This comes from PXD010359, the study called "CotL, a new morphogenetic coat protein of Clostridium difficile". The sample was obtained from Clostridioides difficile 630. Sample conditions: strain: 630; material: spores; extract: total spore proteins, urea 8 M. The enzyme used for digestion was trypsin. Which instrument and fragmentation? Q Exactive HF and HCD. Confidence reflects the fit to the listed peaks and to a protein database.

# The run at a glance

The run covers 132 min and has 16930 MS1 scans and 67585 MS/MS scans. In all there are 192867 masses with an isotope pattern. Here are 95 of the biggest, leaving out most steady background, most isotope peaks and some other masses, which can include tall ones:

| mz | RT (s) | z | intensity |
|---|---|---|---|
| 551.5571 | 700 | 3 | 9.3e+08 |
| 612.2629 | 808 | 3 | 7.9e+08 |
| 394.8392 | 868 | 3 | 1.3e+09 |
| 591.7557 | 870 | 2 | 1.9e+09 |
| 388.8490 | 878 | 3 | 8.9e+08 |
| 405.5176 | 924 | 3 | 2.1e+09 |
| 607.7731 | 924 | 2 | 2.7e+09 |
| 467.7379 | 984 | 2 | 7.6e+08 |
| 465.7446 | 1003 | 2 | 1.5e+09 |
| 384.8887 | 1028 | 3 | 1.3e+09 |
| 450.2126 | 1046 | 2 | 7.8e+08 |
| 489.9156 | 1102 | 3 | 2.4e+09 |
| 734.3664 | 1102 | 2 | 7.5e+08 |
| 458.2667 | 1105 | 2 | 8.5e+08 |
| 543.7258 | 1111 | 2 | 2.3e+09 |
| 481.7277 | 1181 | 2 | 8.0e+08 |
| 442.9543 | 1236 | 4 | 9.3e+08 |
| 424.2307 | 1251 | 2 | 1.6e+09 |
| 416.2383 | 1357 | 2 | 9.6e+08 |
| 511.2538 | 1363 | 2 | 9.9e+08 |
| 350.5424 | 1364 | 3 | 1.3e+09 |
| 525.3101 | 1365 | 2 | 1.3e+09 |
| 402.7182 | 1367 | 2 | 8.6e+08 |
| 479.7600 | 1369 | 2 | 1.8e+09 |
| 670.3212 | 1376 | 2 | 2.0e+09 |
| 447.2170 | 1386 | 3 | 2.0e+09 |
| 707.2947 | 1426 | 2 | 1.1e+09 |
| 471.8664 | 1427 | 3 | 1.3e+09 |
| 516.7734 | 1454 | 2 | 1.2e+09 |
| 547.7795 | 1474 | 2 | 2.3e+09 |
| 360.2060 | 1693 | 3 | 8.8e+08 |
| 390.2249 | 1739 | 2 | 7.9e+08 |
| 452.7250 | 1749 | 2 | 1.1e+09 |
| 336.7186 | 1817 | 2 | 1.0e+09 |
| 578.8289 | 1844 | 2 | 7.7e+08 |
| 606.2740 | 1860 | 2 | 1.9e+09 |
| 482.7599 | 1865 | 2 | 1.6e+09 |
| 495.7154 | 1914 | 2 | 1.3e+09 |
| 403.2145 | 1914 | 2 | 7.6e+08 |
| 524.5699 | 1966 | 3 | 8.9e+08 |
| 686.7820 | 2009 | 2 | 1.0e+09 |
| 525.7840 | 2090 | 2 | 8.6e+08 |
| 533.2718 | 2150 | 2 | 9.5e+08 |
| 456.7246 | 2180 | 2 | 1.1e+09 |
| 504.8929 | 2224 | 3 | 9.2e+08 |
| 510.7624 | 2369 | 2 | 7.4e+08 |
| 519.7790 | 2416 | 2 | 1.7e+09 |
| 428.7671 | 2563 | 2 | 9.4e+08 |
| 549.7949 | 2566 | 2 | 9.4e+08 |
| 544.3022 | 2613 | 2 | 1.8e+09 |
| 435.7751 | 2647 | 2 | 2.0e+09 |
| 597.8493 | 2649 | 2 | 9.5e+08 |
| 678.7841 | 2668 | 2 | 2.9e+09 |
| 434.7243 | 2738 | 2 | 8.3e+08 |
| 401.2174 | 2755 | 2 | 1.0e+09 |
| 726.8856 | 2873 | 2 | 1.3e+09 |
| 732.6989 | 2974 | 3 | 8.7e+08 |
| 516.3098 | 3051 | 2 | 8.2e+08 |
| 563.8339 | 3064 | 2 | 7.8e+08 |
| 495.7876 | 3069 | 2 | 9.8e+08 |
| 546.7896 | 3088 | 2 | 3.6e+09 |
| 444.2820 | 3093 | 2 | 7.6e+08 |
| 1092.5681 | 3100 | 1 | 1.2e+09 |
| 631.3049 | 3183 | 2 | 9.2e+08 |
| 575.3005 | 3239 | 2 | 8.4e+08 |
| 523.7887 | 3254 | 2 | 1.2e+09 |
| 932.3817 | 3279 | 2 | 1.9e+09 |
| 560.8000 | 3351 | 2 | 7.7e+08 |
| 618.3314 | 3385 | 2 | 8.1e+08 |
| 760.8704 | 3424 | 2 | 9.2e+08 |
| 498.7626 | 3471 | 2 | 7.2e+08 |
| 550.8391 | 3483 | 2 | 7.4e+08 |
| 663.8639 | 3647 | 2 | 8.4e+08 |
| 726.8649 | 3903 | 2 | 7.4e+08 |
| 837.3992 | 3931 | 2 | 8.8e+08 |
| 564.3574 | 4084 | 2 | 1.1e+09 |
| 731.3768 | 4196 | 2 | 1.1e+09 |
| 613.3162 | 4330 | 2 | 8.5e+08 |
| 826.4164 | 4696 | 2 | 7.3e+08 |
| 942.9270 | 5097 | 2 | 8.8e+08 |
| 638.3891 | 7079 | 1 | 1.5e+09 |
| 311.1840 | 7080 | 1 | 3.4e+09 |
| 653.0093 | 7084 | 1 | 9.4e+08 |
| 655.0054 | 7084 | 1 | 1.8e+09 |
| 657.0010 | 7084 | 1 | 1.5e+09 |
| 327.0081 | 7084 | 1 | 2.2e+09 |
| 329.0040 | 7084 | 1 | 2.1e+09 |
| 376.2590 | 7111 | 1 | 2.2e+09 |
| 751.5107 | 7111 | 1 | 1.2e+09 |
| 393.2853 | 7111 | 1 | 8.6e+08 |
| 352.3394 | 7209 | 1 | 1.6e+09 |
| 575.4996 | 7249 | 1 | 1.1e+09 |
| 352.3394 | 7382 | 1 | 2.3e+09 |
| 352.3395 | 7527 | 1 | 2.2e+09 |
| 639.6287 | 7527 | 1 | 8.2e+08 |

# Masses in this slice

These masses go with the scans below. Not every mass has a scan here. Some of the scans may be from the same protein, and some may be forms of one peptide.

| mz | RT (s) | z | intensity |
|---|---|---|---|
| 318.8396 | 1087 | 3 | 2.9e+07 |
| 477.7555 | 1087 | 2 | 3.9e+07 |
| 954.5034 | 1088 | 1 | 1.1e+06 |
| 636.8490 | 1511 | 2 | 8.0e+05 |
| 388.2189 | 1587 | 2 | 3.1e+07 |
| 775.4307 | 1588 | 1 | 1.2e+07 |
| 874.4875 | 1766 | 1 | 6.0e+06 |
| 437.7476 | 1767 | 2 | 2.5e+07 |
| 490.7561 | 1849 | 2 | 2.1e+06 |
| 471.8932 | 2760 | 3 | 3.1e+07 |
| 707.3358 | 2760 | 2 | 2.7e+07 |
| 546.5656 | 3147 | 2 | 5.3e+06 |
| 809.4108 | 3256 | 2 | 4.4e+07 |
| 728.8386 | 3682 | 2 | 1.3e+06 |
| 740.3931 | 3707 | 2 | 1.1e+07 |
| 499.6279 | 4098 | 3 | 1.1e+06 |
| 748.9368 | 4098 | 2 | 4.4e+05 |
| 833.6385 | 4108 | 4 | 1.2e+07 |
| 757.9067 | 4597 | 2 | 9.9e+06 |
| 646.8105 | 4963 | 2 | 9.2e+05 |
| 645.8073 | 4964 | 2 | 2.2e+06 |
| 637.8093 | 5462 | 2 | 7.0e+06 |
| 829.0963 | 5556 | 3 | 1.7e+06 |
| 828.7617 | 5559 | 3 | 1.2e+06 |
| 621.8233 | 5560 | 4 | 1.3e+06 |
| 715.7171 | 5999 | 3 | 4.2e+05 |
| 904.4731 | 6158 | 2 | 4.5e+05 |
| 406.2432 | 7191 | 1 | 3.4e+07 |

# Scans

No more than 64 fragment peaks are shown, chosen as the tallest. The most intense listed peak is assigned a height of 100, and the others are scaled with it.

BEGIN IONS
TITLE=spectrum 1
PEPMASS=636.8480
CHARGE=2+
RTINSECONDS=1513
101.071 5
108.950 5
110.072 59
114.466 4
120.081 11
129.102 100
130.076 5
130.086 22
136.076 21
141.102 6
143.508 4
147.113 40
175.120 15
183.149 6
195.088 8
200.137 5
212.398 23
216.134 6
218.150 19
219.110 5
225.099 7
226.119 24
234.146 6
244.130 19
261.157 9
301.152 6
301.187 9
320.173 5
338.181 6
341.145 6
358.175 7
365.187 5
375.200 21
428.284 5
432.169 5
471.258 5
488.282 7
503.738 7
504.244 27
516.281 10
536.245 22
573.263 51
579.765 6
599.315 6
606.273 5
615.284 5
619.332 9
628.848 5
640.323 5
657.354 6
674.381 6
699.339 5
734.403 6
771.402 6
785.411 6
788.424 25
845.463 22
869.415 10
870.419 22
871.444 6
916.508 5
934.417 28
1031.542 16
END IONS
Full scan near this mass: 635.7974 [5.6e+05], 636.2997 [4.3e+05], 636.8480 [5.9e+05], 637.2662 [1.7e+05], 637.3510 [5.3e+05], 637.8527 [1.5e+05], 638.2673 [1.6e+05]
Assignment: GAIDKNSVLNNK
How sure: confident, 99%
Alternatives: none in contention
Interpreted peaks: 147.113 [y1] | 261.157 [y2] | 375.200 [y3] | 488.282 [y4] | 674.381 [y6] | 788.424 [y7] | 916.508 [y8] | 1031.542 [y9] | 516.281 [y9 2+] | 599.315 [b6] | 785.411 [b8] | 129.102 [y1-H2O] | 130.086 [y1-NH3] | 244.130 [y2-NH3] | 358.175 [y3-NH3] | 471.258 [y4-NH3] | 657.354 [y6-NH3] | 771.402 [y7-NH3] | 101.071 [a2] | 301.152 [int(NSV)]

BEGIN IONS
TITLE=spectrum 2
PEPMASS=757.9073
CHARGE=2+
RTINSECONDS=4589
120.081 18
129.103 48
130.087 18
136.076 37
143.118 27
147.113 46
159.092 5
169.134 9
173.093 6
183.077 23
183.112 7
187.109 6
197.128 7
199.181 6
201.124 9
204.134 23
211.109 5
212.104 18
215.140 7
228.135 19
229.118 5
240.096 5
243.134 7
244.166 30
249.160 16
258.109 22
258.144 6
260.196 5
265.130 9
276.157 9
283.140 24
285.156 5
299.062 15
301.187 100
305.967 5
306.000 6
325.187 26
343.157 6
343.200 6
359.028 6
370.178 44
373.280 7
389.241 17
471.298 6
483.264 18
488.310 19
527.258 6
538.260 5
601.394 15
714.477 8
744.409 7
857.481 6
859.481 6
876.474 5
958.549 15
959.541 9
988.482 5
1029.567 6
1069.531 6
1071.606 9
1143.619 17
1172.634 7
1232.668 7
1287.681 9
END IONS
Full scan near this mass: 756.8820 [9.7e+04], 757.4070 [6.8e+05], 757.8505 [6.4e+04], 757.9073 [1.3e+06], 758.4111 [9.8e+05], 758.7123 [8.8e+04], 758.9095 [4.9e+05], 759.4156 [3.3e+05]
Assignment: INDTNNEIIDIIK
How sure: confident, 99%
Alternatives: none in contention
Interpreted peaks: 147.113 [y1] | 260.196 [y2] | 373.280 [y3] | 488.310 [y4] | 601.394 [y5] | 714.477 [y6] | 1071.606 [y9] | 1287.681 [y11] | 228.135 [b2] | 343.157 [b3] | 129.103 [y1-H2O] | 130.087 [y1-NH3] | 211.109 [b2-NH3]

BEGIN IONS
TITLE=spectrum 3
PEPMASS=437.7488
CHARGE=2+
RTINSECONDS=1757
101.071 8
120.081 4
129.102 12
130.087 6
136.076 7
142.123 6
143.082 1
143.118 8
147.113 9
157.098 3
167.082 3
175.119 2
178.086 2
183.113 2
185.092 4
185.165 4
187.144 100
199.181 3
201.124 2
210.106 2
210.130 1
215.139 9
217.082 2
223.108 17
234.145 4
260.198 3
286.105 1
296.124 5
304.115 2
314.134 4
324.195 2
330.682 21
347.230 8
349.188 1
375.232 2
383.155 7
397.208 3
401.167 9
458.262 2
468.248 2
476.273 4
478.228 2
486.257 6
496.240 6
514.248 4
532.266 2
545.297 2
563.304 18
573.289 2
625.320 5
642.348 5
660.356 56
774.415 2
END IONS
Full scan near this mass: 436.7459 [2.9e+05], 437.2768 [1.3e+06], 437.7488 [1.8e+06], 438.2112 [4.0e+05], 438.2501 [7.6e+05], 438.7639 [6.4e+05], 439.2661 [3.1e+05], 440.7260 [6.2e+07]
Assignment: TIPSESLK
How sure: confident, 99%
Alternatives: none in contention
Interpreted peaks: 147.113 [y1] | 260.198 [y2] | 347.230 [y3] | 476.273 [y4] | 563.304 [y5] | 660.356 [y6] | 330.682 [y6 2+] | 215.139 [b2] | 129.102 [y1-H2O] | 130.087 [y1-NH3] | 458.262 [y4-H2O] | 545.297 [y5-H2O] | 642.348 [y6-H2O] | 187.144 [a2] | 157.098 [int(PS-CO)] | 167.082 [int(PS-H2O)] | 183.113 [int(SL-H2O)] | 185.092 [int(PS)] | 201.124 [int(SL)] | 217.082 [int(SE)] | 286.105 [int(SES-H2O)] | 296.124 [int(PSE-H2O)] | 304.115 [int(SES)] | 314.134 [int(PSE)] | 401.167 [int(PSES)] | 514.248 [int(PSESL)]

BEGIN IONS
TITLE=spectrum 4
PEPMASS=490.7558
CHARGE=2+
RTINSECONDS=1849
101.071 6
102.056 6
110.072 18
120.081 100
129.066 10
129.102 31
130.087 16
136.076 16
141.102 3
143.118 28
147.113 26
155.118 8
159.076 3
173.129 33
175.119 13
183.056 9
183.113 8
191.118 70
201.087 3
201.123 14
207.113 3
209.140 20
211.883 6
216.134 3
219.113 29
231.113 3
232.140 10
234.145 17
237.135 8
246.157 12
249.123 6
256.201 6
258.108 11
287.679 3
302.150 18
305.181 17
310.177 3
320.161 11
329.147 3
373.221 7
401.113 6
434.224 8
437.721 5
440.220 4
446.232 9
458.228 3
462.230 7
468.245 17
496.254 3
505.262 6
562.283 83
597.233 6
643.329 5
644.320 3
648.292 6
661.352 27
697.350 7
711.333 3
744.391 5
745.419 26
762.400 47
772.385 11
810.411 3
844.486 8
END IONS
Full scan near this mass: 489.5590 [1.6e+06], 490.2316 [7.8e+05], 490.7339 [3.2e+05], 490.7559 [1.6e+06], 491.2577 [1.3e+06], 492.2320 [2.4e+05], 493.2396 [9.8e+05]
Assignment: AFTVGAEASK
How sure: confident, 99%
Alternatives: none in contention
Interpreted peaks: 147.113 [y1] | 234.145 [y2] | 305.181 [y3] | 434.224 [y4] | 505.262 [y5] | 562.283 [y6] | 661.352 [y7] | 762.400 [y8] | 219.113 [b2] | 320.161 [b3] | 129.102 [y1-H2O] | 130.087 [y1-NH3] | 216.134 [y2-H2O] | 644.320 [y7-NH3] | 744.391 [y8-H2O] | 446.232 [y9-H2O 2+] | 302.150 [b3-H2O] | 191.118 [a2] | 101.071 [int(GA-CO)] | 129.066 [int(GA)] | 159.076 [int(AS)] | 173.129 [int(TV-CO)] | 183.113 [int(TV-H2O)] | 201.087 [int(AE)] | 201.123 [int(TV)] | 231.113 [int(FT-H2O)] | 249.123 [int(FT)] | 258.108 [int(GAE)] | 329.147 [int(GAEA)] | 102.056 [immonium E] | 120.081 [immonium F]

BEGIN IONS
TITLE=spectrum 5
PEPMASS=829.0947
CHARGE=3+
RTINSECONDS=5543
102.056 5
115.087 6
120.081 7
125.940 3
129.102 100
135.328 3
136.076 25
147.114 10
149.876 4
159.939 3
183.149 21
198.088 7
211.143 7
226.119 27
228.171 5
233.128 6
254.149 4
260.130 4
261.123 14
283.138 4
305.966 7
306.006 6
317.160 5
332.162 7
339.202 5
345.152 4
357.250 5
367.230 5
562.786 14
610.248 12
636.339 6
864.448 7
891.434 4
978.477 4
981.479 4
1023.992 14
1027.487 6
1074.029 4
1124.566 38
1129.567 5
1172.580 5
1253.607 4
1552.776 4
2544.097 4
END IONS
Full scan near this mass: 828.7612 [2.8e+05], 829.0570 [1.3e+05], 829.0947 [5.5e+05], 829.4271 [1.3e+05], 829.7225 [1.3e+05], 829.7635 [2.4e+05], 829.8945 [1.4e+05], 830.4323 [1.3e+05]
Assignment: VKPLPYAYDALEPYIDKETMK picked at isotope +1
How sure: fairly confident, 90%
Alternatives: none in contention
Interpreted peaks: 147.114 [y1] | 636.339 [y5] | 864.448 [y7] | 1124.566 [y9] | 562.786 [y9 2+] | 1253.607 [y10] | 1552.776 [y13] | 1023.992 [y17 2+] | 228.171 [b2] | 129.102 [y1-H2O] | 261.123 [y2-NH3] | 211.143 [b2-NH3] | 332.162 [int(PYA)] | 610.248 [int(PYAYD)] | 102.056 [immonium E] | 136.076 [immonium Y]

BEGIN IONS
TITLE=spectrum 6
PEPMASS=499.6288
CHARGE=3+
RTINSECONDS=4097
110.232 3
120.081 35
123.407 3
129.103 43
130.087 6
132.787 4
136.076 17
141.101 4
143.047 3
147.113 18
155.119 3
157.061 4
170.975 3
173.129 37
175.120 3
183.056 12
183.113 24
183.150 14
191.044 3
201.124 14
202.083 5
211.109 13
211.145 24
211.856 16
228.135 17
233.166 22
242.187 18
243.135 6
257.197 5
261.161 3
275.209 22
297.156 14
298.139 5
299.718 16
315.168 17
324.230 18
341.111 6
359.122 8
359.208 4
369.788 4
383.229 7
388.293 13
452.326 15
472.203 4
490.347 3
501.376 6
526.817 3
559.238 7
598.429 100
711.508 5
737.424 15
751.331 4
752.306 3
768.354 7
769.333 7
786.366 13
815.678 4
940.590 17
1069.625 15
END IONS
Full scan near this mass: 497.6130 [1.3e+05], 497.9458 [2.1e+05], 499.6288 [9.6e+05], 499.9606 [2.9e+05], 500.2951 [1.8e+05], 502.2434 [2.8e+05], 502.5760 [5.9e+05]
Assignment: LNSLENDIPLLKK
How sure: confident, 99%
Alternatives: none in contention
Interpreted peaks: 147.113 [y1] | 275.209 [y2] | 388.293 [y3] | 501.376 [y4] | 598.429 [y5] | 299.718 [y5 2+] | 711.508 [y6] | 940.590 [y8] | 1069.625 [y9] | 228.135 [b2] | 315.168 [b3] | 786.366 [b7] | 129.103 [y1-H2O] | 130.087 [y1-NH3] | 257.197 [y2-H2O] | 211.109 [b2-NH3] | 297.156 [b3-H2O] | 298.139 [b3-NH3] | 768.354 [b7-H2O] | 769.333 [b7-NH3] | 173.129 [int(SL-CO)] | 183.113 [int(SL-H2O)] | 183.150 [int(IP-CO)] | 201.124 [int(SL)] | 202.083 [int(NS)] | 211.145 [int(IP)] | 242.187 [int(LK)] | 243.135 [int(LE)] | 324.230 [int(IPL)] | 341.111 [int(END-H2O)] | 359.122 [int(END)] | 452.326 [int(PLLK)] | 472.203 [int(LEND)]

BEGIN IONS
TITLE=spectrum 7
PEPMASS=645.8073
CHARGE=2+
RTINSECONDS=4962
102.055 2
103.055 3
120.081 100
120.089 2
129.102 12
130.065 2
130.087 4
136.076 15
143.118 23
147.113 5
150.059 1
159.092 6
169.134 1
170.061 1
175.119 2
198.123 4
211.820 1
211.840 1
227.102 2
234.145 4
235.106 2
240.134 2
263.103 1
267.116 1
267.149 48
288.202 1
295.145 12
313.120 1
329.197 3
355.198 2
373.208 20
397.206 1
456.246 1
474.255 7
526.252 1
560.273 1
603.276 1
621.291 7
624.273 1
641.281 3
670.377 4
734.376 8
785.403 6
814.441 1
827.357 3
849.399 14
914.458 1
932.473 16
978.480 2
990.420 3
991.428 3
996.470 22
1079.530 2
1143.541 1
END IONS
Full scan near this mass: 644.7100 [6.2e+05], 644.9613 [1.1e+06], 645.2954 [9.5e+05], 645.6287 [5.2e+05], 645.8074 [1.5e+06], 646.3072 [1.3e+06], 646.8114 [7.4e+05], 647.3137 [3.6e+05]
Assignment: FFFDIM(+15.99)TPEK
How sure: confident, 99%
Alternatives: none in contention
Interpreted peaks: 147.113 [y1] | 373.208 [y3] | 474.255 [y4] | 621.291 [y5] | 734.376 [y6] | 849.399 [y7] | 996.470 [y8] | 1143.541 [y9] | 295.145 [b2] | 129.102 [y1-H2O] | 130.087 [y1-NH3] | 355.198 [y3-H2O] | 456.246 [y4-H2O] | 603.276 [y5-H2O] | 670.377 [y6-CH4SO] | 785.403 [y7-CH4SO] | 932.473 [y8-CH4SO] | 267.149 [a2] | 227.102 [int(PE)] | 235.106 [int(FD-CO)] | 263.103 [int(FD)] | 102.055 [immonium E] | 120.081 [immonium F]

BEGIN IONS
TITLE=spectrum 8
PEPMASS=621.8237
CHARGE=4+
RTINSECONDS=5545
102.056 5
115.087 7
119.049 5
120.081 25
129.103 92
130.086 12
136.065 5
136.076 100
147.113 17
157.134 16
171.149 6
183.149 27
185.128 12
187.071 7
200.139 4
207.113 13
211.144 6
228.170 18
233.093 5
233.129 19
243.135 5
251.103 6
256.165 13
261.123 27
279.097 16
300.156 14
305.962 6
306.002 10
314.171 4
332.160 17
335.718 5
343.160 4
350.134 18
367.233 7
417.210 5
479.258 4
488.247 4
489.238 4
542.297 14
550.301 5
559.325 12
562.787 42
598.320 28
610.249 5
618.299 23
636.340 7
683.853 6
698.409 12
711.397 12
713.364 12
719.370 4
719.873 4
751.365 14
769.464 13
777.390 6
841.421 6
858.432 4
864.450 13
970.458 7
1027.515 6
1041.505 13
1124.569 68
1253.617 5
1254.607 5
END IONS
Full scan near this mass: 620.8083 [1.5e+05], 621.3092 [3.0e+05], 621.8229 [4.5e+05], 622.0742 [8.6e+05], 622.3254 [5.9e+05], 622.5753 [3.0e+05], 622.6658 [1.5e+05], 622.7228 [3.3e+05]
Assignment: VKPLPYAYDALEPYIDKETMK
How sure: confident, 99%
Alternatives: none in contention
Interpreted peaks: 147.113 [y1] | 636.340 [y5] | 751.365 [y6] | 864.450 [y7] | 1027.515 [y8] | 1124.569 [y9] | 562.787 [y9 2+] | 1253.617 [y10] | 683.853 [y11 2+] | 719.370 [y12 2+] | 228.170 [b2] | 769.464 [b7] | 129.103 [y1-H2O] | 130.086 [y1-NH3] | 618.299 [y10-H2O 2+] | 211.144 [b2-NH3] | 157.134 [int(AL-CO)] | 185.128 [int(AL)] | 187.071 [int(DA)] | 233.129 [int(PY-CO)] | 243.135 [int(LE)] | 251.103 [int(YD-CO)] | 261.123 [int(PY)] | 279.097 [int(YD)] | 300.156 [int(DAL)] | 314.171 [int(ALE)] | 332.160 [int(PYA)] | 350.134 [int(AYD)] | 489.238 [int(PYID)] | 542.297 [int(PLPYA)] | 610.249 [int(PYAYD)] | 102.056 [immonium E] | 136.076 [immonium Y] | 719.873 [y12 2+ M+1]

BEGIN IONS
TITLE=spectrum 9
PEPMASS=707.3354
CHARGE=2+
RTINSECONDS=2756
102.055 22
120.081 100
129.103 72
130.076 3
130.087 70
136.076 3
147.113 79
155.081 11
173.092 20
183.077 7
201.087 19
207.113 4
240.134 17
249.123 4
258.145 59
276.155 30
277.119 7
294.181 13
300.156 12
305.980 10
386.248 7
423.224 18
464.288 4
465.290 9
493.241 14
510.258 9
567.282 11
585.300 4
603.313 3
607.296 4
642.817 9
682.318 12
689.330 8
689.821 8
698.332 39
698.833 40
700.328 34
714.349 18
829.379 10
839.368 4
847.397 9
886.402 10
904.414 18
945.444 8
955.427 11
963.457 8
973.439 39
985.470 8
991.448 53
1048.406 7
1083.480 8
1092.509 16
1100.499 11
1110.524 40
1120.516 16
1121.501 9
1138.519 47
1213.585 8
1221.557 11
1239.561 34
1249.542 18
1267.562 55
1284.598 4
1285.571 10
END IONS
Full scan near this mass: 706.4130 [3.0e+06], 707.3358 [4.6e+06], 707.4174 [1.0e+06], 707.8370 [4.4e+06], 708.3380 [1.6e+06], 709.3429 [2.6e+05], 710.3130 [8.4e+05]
Assignment: EAIDRDFGSFEK
How sure: confident, 99%
Alternatives: none in contention
Interpreted peaks: 147.113 [y1] | 276.155 [y2] | 423.224 [y3] | 510.258 [y4] | 567.282 [y5] | 714.349 [y6] | 829.379 [y7] | 985.470 [y8] | 493.241 [y8 2+] | 1100.499 [y9] | 1213.585 [y10] | 607.296 [y10 2+] | 642.817 [y11 2+] | 201.087 [b2] | 585.300 [b5] | 700.328 [b6] | 847.397 [b7] | 904.414 [b8] | 991.448 [b9] | 1138.519 [b10] | 1267.562 [b11] | 129.103 [y1-H2O] | 130.087 [y1-NH3] | 258.145 [y2-H2O] | 1083.480 [y9-NH3] | 183.077 [b2-H2O] | 682.318 [b6-H2O] | 886.402 [b8-H2O] | 973.439 [b9-H2O] | 1120.516 [b10-H2O] | 1121.501 [b10-NH3] | 1249.542 [b11-H2O] | 102.055 [a1] | 173.092 [a2] | 963.457 [a9] | 1110.524 [a10] | 1239.561 [a11] | 698.332 [p-H2O 2+] | 249.123 [int(FE-CO)] | 277.119 [int(FE)] | 300.156 [int(AID)] | 120.081 [immonium F] | 698.833 [p-H2O 2+ M+1]

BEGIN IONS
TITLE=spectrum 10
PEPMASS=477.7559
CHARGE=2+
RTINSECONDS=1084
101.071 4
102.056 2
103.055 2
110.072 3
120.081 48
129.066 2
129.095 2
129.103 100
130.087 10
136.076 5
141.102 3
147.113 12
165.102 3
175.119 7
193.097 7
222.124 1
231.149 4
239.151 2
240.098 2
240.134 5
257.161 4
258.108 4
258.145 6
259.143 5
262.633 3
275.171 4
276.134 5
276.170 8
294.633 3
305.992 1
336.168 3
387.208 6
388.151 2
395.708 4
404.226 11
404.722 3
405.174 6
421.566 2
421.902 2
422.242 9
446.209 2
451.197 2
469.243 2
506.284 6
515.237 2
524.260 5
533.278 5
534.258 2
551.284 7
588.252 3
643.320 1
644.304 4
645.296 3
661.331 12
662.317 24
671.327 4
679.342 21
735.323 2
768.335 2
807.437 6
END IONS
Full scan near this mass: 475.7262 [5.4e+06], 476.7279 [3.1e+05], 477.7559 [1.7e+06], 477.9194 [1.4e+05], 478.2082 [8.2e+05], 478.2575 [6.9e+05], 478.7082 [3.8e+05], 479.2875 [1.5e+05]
Assignment: FKQEFQK
How sure: confident, 99%
Alternatives: none in contention
Interpreted peaks: 147.113 [y1] | 275.171 [y2] | 422.242 [y3] | 551.284 [y4] | 679.342 [y5] | 807.437 [y6] | 276.170 [b2] | 404.226 [b3] | 533.278 [b4] | 129.103 [y1-H2O] | 130.087 [y1-NH3] | 257.161 [y2-H2O] | 258.145 [y2-NH3] | 534.258 [y4-NH3] | 661.331 [y5-H2O] | 395.708 [y6-NH3 2+] | 259.143 [b2-NH3] | 387.208 [b3-NH3] | 469.243 [p-NH3 2+] | 240.098 [int(QE-H2O)] | 258.108 [int(QE)] | 276.134 [int(FQ)] | 101.071 [immonium Q] | 102.056 [immonium E] | 120.081 [immonium F]

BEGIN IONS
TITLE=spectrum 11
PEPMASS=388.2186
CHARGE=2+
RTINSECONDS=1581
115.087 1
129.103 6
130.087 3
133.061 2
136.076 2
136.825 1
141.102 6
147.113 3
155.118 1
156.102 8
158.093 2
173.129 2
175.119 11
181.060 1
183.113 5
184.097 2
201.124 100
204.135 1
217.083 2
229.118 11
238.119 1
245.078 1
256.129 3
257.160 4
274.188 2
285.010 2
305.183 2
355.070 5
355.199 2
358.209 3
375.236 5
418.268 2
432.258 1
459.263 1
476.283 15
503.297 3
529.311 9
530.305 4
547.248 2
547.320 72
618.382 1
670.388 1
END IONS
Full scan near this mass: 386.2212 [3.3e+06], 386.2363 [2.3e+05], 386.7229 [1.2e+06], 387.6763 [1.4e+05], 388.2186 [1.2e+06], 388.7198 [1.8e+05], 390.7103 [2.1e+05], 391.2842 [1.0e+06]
Assignment: DIATTVR
How sure: confident, 99%
Alternatives: none in contention
Interpreted peaks: 175.119 [y1] | 274.188 [y2] | 375.236 [y3] | 476.283 [y4] | 547.320 [y5] | 229.118 [b2] | 158.093 [y1-NH3] | 257.160 [y2-NH3] | 358.209 [y3-NH3] | 529.311 [y5-H2O] | 201.124 [a2]

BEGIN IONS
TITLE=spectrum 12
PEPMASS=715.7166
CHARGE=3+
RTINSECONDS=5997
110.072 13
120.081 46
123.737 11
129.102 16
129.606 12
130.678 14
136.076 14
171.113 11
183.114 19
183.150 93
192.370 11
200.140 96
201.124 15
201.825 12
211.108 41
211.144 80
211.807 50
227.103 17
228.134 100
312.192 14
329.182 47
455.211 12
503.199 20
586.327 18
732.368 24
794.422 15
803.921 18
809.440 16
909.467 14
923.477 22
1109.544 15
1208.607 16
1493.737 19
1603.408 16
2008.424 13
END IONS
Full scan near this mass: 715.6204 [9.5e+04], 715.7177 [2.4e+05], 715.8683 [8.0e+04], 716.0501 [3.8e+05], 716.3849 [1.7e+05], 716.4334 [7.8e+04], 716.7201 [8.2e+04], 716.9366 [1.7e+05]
Assignment: NLTPIIGLDVWEHAYYLK
How sure: confident, 99%
Alternatives: none in contention
Interpreted peaks: 586.327 [y4] | 794.422 [y6] | 923.477 [y7] | 1109.544 [y8] | 1208.607 [y9] | 1493.737 [y12] | 803.921 [y13 2+] | 228.134 [b2] | 329.182 [b3] | 129.102 [y1-H2O] | 211.108 [b2-NH3] | 200.140 [a2] | 171.113 [int(IG)] | 183.150 [int(PI-CO)] | 211.144 [int(PI)] | 312.192 [int(LTP)] | 110.072 [immonium H] | 136.076 [immonium Y]

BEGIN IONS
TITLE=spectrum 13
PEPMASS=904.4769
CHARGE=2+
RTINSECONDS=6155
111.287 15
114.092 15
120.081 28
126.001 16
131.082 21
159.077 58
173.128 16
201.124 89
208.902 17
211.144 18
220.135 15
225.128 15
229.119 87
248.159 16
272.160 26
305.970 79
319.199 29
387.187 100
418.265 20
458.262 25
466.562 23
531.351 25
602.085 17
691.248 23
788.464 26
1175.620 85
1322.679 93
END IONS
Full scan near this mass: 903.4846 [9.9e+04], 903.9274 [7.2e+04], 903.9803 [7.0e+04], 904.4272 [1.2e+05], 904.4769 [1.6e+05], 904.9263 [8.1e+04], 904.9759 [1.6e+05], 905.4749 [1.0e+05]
Assignment: SALDVFGSGWAWLVATK
How sure: fairly confident, 90%
Alternatives: none in contention
Interpreted peaks: 248.159 [y2] | 319.199 [y3] | 418.265 [y4] | 531.351 [y5] | 788.464 [y7] | 1175.620 [y11] | 1322.679 [y12] | 159.077 [b2] | 272.160 [b3] | 387.187 [b4] | 131.082 [a2] | 201.124 [int(LD-CO)] | 229.119 [int(LD)] | 120.081 [immonium F]

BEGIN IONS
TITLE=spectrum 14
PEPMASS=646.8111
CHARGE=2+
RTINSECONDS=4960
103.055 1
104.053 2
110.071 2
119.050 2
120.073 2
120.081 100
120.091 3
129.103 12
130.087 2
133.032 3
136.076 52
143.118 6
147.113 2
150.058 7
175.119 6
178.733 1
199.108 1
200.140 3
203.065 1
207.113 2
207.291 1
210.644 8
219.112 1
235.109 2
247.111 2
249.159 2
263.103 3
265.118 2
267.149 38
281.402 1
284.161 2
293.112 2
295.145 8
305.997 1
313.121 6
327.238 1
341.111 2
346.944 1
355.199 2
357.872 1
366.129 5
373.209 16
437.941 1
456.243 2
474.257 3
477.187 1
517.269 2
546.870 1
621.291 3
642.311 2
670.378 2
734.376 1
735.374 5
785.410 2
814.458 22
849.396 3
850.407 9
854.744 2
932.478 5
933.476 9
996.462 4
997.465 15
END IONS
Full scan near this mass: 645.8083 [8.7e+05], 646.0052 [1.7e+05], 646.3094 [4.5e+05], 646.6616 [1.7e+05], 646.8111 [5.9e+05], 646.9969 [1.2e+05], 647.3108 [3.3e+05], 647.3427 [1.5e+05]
Assignment: FFFDIM(+15.99)TPEK picked at isotope +2
How sure: fairly confident, 95%
Alternatives: none in contention
Interpreted peaks: 147.113 [y1] | 373.209 [y3] | 474.257 [y4] | 621.291 [y5] | 734.376 [y6] | 849.396 [y7] | 996.462 [y8] | 295.145 [b2] | 129.103 [y1-H2O] | 130.087 [y1-NH3] | 355.199 [y3-H2O] | 456.243 [y4-H2O] | 670.378 [y6-CH4SO] | 785.410 [y7-CH4SO] | 932.478 [y8-CH4SO] | 267.149 [a2] | 199.108 [int(TP)] | 235.109 [int(FD-CO)] | 263.103 [int(FD)] | 104.053 [immonium M] | 120.081 [immonium F] | 735.374 [y6 M+1] | 850.407 [y7 M+1] | 933.476 [y8-CH4SO M+1] | 997.465 [y8 M+1]

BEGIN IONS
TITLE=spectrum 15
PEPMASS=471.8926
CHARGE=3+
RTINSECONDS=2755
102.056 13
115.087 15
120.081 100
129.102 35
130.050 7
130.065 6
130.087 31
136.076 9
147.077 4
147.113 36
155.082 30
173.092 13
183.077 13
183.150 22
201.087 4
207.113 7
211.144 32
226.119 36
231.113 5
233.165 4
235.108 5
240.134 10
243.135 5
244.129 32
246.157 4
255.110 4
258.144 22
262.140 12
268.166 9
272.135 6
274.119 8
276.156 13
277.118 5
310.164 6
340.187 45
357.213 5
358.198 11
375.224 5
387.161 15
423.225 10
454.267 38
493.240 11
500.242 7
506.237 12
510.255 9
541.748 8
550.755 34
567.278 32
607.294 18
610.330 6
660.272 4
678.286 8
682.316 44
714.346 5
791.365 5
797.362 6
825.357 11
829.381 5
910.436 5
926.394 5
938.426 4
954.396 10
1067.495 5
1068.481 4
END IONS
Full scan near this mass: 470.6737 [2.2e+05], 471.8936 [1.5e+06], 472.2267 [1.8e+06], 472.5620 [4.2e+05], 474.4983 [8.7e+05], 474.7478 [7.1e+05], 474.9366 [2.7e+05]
Same neutral mass as scan 9, in a different charge state and at about the same time. Shared peaks include that scan's y1, y2, y3, y4, y5, y6, y8 2+ and y10 2+.
Assignment: EAIDRDFGSFEK
How sure: confident, 99%
Alternatives: none in contention
Interpreted peaks: 147.113 [y1] | 276.156 [y2] | 423.225 [y3] | 510.255 [y4] | 567.278 [y5] | 714.346 [y6] | 493.240 [y8 2+] | 550.755 [y9 2+] | 607.294 [y10 2+] | 201.087 [b2] | 129.102 [y1-H2O] | 130.087 [y1-NH3] | 258.144 [y2-H2O] | 541.748 [y9-H2O 2+] | 183.077 [b2-H2O] | 682.316 [b6-H2O] | 102.056 [a1] | 173.092 [a2] | 207.113 [int(SF-CO)] | 235.108 [int(SF)] | 272.135 [int(DR)] | 277.118 [int(FE)] | 387.161 [int(DRD)] | 120.081 [immonium F]

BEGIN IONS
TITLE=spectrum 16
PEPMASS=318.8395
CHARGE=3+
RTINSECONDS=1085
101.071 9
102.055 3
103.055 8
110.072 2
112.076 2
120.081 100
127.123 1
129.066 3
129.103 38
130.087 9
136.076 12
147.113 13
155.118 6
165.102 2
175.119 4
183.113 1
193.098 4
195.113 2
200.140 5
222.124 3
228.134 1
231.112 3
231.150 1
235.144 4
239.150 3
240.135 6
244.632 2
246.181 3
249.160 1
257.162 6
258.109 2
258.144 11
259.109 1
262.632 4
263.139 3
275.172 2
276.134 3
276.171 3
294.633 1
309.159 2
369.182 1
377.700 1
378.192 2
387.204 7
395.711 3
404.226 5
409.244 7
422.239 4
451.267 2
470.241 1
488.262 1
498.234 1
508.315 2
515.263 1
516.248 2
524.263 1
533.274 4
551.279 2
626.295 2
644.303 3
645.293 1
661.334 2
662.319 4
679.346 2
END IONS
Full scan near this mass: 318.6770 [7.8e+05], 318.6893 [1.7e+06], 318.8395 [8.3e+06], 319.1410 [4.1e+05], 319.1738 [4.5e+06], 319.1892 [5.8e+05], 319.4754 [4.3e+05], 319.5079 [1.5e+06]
The same neutral mass as scan 10, at another charge and at about the same time. Shared peaks include scan 10's b2, b3, b4, y1, y2, y3, y4 and y5.
Assignment: FKQEFQK
How sure: confident, 99%
Alternatives: none in contention
Interpreted peaks: 147.113 [y1] | 275.172 [y2] | 422.239 [y3] | 551.279 [y4] | 679.346 [y5] | 276.171 [b2] | 404.226 [b3] | 533.274 [b4] | 129.103 [y1-H2O] | 130.087 [y1-NH3] | 257.162 [y2-H2O] | 258.144 [y2-NH3] | 661.334 [y5-H2O] | 395.711 [y6-NH3 2+] | 387.204 [b3-NH3] | 515.263 [b4-H2O] | 516.248 [b4-NH3] | 258.109 [int(QE)] | 276.134 [int(FQ)] | 101.071 [immonium Q] | 102.055 [immonium E] | 120.081 [immonium F]

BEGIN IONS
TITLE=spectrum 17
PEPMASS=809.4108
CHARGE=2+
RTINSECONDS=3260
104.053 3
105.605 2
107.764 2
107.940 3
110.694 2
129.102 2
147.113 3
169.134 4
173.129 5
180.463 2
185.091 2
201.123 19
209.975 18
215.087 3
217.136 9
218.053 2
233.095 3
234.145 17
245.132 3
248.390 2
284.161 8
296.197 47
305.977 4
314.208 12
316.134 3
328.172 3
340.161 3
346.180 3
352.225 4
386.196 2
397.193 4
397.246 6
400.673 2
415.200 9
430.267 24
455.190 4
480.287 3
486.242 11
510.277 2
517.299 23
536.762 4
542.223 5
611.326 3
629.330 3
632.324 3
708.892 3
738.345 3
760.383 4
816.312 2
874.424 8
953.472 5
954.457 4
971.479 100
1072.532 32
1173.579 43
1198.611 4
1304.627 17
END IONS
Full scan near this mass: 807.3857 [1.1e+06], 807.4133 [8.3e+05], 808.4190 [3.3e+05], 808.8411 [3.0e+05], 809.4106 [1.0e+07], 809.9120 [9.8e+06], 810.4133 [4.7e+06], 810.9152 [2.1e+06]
Assignment: LSIMTTPNQDSPVSK
How sure: confident, 99%
Alternatives: none in contention
Interpreted peaks: 147.113 [y1] | 234.145 [y2] | 430.267 [y4] | 517.299 [y5] | 632.324 [y6] | 760.383 [y7] | 874.424 [y8] | 971.479 [y9] | 486.242 [y9 2+] | 1072.532 [y10] | 536.762 [y10 2+] | 1173.579 [y11] | 1304.627 [y12] | 201.123 [b2] | 314.208 [b3] | 129.102 [y1-H2O] | 953.472 [y9-H2O] | 954.457 [y9-NH3] | 296.197 [b3-H2O] | 629.330 [b6-H2O] | 173.129 [a2] | 185.091 [int(SP)] | 215.087 [int(MT-H2O)] | 217.136 [int(IM-CO)] | 233.095 [int(MT)] | 245.132 [int(IM)] | 284.161 [int(SPV)] | 328.172 [int(IMT-H2O)] | 340.161 [int(PNQ)] | 346.180 [int(IMT)] | 455.190 [int(PNQD)] | 542.223 [int(PNQDS)] | 104.053 [immonium M]

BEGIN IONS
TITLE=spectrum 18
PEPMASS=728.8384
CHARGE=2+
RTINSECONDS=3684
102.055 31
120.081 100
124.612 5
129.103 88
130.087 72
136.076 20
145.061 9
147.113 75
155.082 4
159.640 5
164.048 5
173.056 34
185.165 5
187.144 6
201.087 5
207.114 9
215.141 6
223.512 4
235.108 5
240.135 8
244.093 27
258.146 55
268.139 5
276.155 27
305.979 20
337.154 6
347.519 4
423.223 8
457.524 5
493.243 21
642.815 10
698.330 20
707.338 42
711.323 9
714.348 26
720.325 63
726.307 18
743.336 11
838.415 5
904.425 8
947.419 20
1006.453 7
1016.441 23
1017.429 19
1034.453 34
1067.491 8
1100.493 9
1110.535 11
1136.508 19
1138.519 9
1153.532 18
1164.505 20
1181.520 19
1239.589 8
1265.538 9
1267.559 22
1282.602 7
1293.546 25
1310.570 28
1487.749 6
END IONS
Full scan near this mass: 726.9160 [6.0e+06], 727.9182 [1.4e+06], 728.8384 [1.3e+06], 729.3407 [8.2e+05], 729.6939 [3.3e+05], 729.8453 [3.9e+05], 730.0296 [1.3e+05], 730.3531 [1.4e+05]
Compared with scan 9, this peptide measures about 43.01 Da heavier. The peaks in common include that scan's y1, y2, y3, y6, y8 2+, y9 and y11 2+. Moved by the same mass: that scan's b2 to 244.093, b6 to 743.336, b8 to 947.419, b9 to 1034.453, b10 to 1181.520.
Assignment: (+43.01)-EAIDRDFGSFEK
How sure: fairly confident, 90%
Alternatives: none in contention
Interpreted peaks: 147.113 [y1] | 276.155 [y2] | 423.223 [y3] | 714.348 [y6] | 493.243 [y8 2+] | 1100.493 [y9] | 642.815 [y11 2+] | 173.056 [b1] | 244.093 [b2] | 743.336 [b6] | 947.419 [b8] | 1034.453 [b9] | 1181.520 [b10] | 1310.570 [b11] | 129.103 [y1-H2O] | 130.087 [y1-NH3] | 258.146 [y2-H2O] | 726.307 [b6-NH3] | 1016.441 [b9-H2O] | 1017.429 [b9-NH3] | 1164.505 [b10-NH3] | 1293.546 [b11-NH3] | 145.061 [a1] | 1006.453 [a9] | 1153.532 [a10] | 720.325 [p-NH3 2+] | 207.114 [int(SF-CO)] | 235.108 [int(SF)] | 102.055 [immonium E] | 120.081 [immonium F]

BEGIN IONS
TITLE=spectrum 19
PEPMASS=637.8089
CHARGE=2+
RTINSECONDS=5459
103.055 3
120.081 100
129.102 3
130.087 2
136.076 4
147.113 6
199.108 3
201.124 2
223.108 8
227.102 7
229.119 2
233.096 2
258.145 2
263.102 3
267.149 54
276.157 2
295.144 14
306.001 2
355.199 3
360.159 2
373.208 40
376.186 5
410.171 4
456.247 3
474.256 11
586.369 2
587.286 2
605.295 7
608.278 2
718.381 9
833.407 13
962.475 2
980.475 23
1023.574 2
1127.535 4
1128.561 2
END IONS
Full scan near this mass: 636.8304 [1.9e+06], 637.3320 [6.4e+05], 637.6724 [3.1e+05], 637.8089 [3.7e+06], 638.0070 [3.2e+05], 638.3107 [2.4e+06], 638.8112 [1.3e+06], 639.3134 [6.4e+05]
Compared with scan 7, the neutral mass is about 16.00 Da lighter. The peaks in common include that scan's b2, y1, y3 and y4. Moved by the same mass: scan 7's y5 to 605.295, y6 to 718.381, y7 to 833.407, y8 to 980.475, y9 to 1127.535.
Assignment: FFFDIMTPEK
How sure: confident, 99%
Alternatives: none in contention
Interpreted peaks: 147.113 [y1] | 276.157 [y2] | 373.208 [y3] | 474.256 [y4] | 605.295 [y5] | 718.381 [y6] | 833.407 [y7] | 980.475 [y8] | 1127.535 [y9] | 295.144 [b2] | 129.102 [y1-H2O] | 130.087 [y1-NH3] | 258.145 [y2-H2O] | 355.199 [y3-H2O] | 456.247 [y4-H2O] | 587.286 [y5-H2O] | 267.149 [a2] | 199.108 [int(TP)] | 201.124 [int(DI-CO)] | 227.102 [int(PE)] | 229.119 [int(DI)] | 233.096 [int(MT)] | 263.102 [int(FD)] | 360.159 [int(DIM)] | 376.186 [int(FDI)] | 410.171 [int(FFD)] | 120.081 [immonium F]

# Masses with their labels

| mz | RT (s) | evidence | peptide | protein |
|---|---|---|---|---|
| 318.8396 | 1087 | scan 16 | FKQEFQK | sodA |
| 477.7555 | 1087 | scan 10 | FKQEFQK | sodA |
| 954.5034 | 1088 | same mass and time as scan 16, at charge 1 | FKQEFQK | sodA |
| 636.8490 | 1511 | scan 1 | GAIDKNSVLNNK | Putative component of 'biosynthetic module' domain-containing protein (Q186J4) |
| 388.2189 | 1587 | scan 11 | DIATTVR | sodA |
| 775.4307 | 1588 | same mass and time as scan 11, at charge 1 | DIATTVR | sodA |
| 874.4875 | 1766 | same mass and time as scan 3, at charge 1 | TIPSESLK | sodA |
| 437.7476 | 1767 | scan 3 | TIPSESLK | sodA |
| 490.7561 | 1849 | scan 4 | AFTVGAEASK | Putative component of 'biosynthetic module' domain-containing protein (Q186J4) |
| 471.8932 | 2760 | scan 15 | EAIDRDFGSFEK | sodA |
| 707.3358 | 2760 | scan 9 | EAIDRDFGSFEK | sodA |
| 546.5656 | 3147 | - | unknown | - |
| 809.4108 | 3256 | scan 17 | LSIMTTPNQDSPVSK | sodA |
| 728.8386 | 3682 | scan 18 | (+43.01)-EAIDRDFGSFEK | sodA |
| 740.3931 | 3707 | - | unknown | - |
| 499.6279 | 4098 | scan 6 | LNSLENDIPLLKK | Putative component of 'biosynthetic module' domain-containing protein (Q186J4) |
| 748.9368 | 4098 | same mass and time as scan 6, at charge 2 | LNSLENDIPLLKK | Putative component of 'biosynthetic module' domain-containing protein (Q186J4) |
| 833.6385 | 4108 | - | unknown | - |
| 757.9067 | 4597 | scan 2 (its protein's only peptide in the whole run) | INDTNNEIIDIIK | Transcription antiterminator, licT family (Q183A3) (rests on one peptide) |
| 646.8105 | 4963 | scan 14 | FFFDIM(+15.99)TPEK picked at isotope +2 | sodA |
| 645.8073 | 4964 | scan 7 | FFFDIM(+15.99)TPEK | sodA |
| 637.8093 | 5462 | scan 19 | FFFDIMTPEK | sodA |
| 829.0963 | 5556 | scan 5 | VKPLPYAYDALEPYIDKETMK picked at isotope +1 | sodA |
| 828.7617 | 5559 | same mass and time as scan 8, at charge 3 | VKPLPYAYDALEPYIDKETMK | sodA |
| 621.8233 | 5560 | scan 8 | VKPLPYAYDALEPYIDKETMK | sodA |
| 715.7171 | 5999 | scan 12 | NLTPIIGLDVWEHAYYLK | sodA |
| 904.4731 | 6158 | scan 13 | SALDVFGSGWAWLVATK | sodA |
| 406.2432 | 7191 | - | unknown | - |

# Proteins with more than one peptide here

- Scans 1, 4 and 6: 3 peptides of Putative component of 'biosynthetic module' domain-containing protein (CD630_16380, Q186J4). These scans cover residues 232-241, 360-371 and 500-512 of its 520 residues.
- Scans 3, 5, 7, 8, 9, 10, 11, 12, 13, 14, 15, 16, 17, 18 and 19: 9 peptides of Superoxide dismutase (sodA, Q186I6). These scans cover residues 34-54, 96-102, 113-166 and 170-202 of its 234 residues.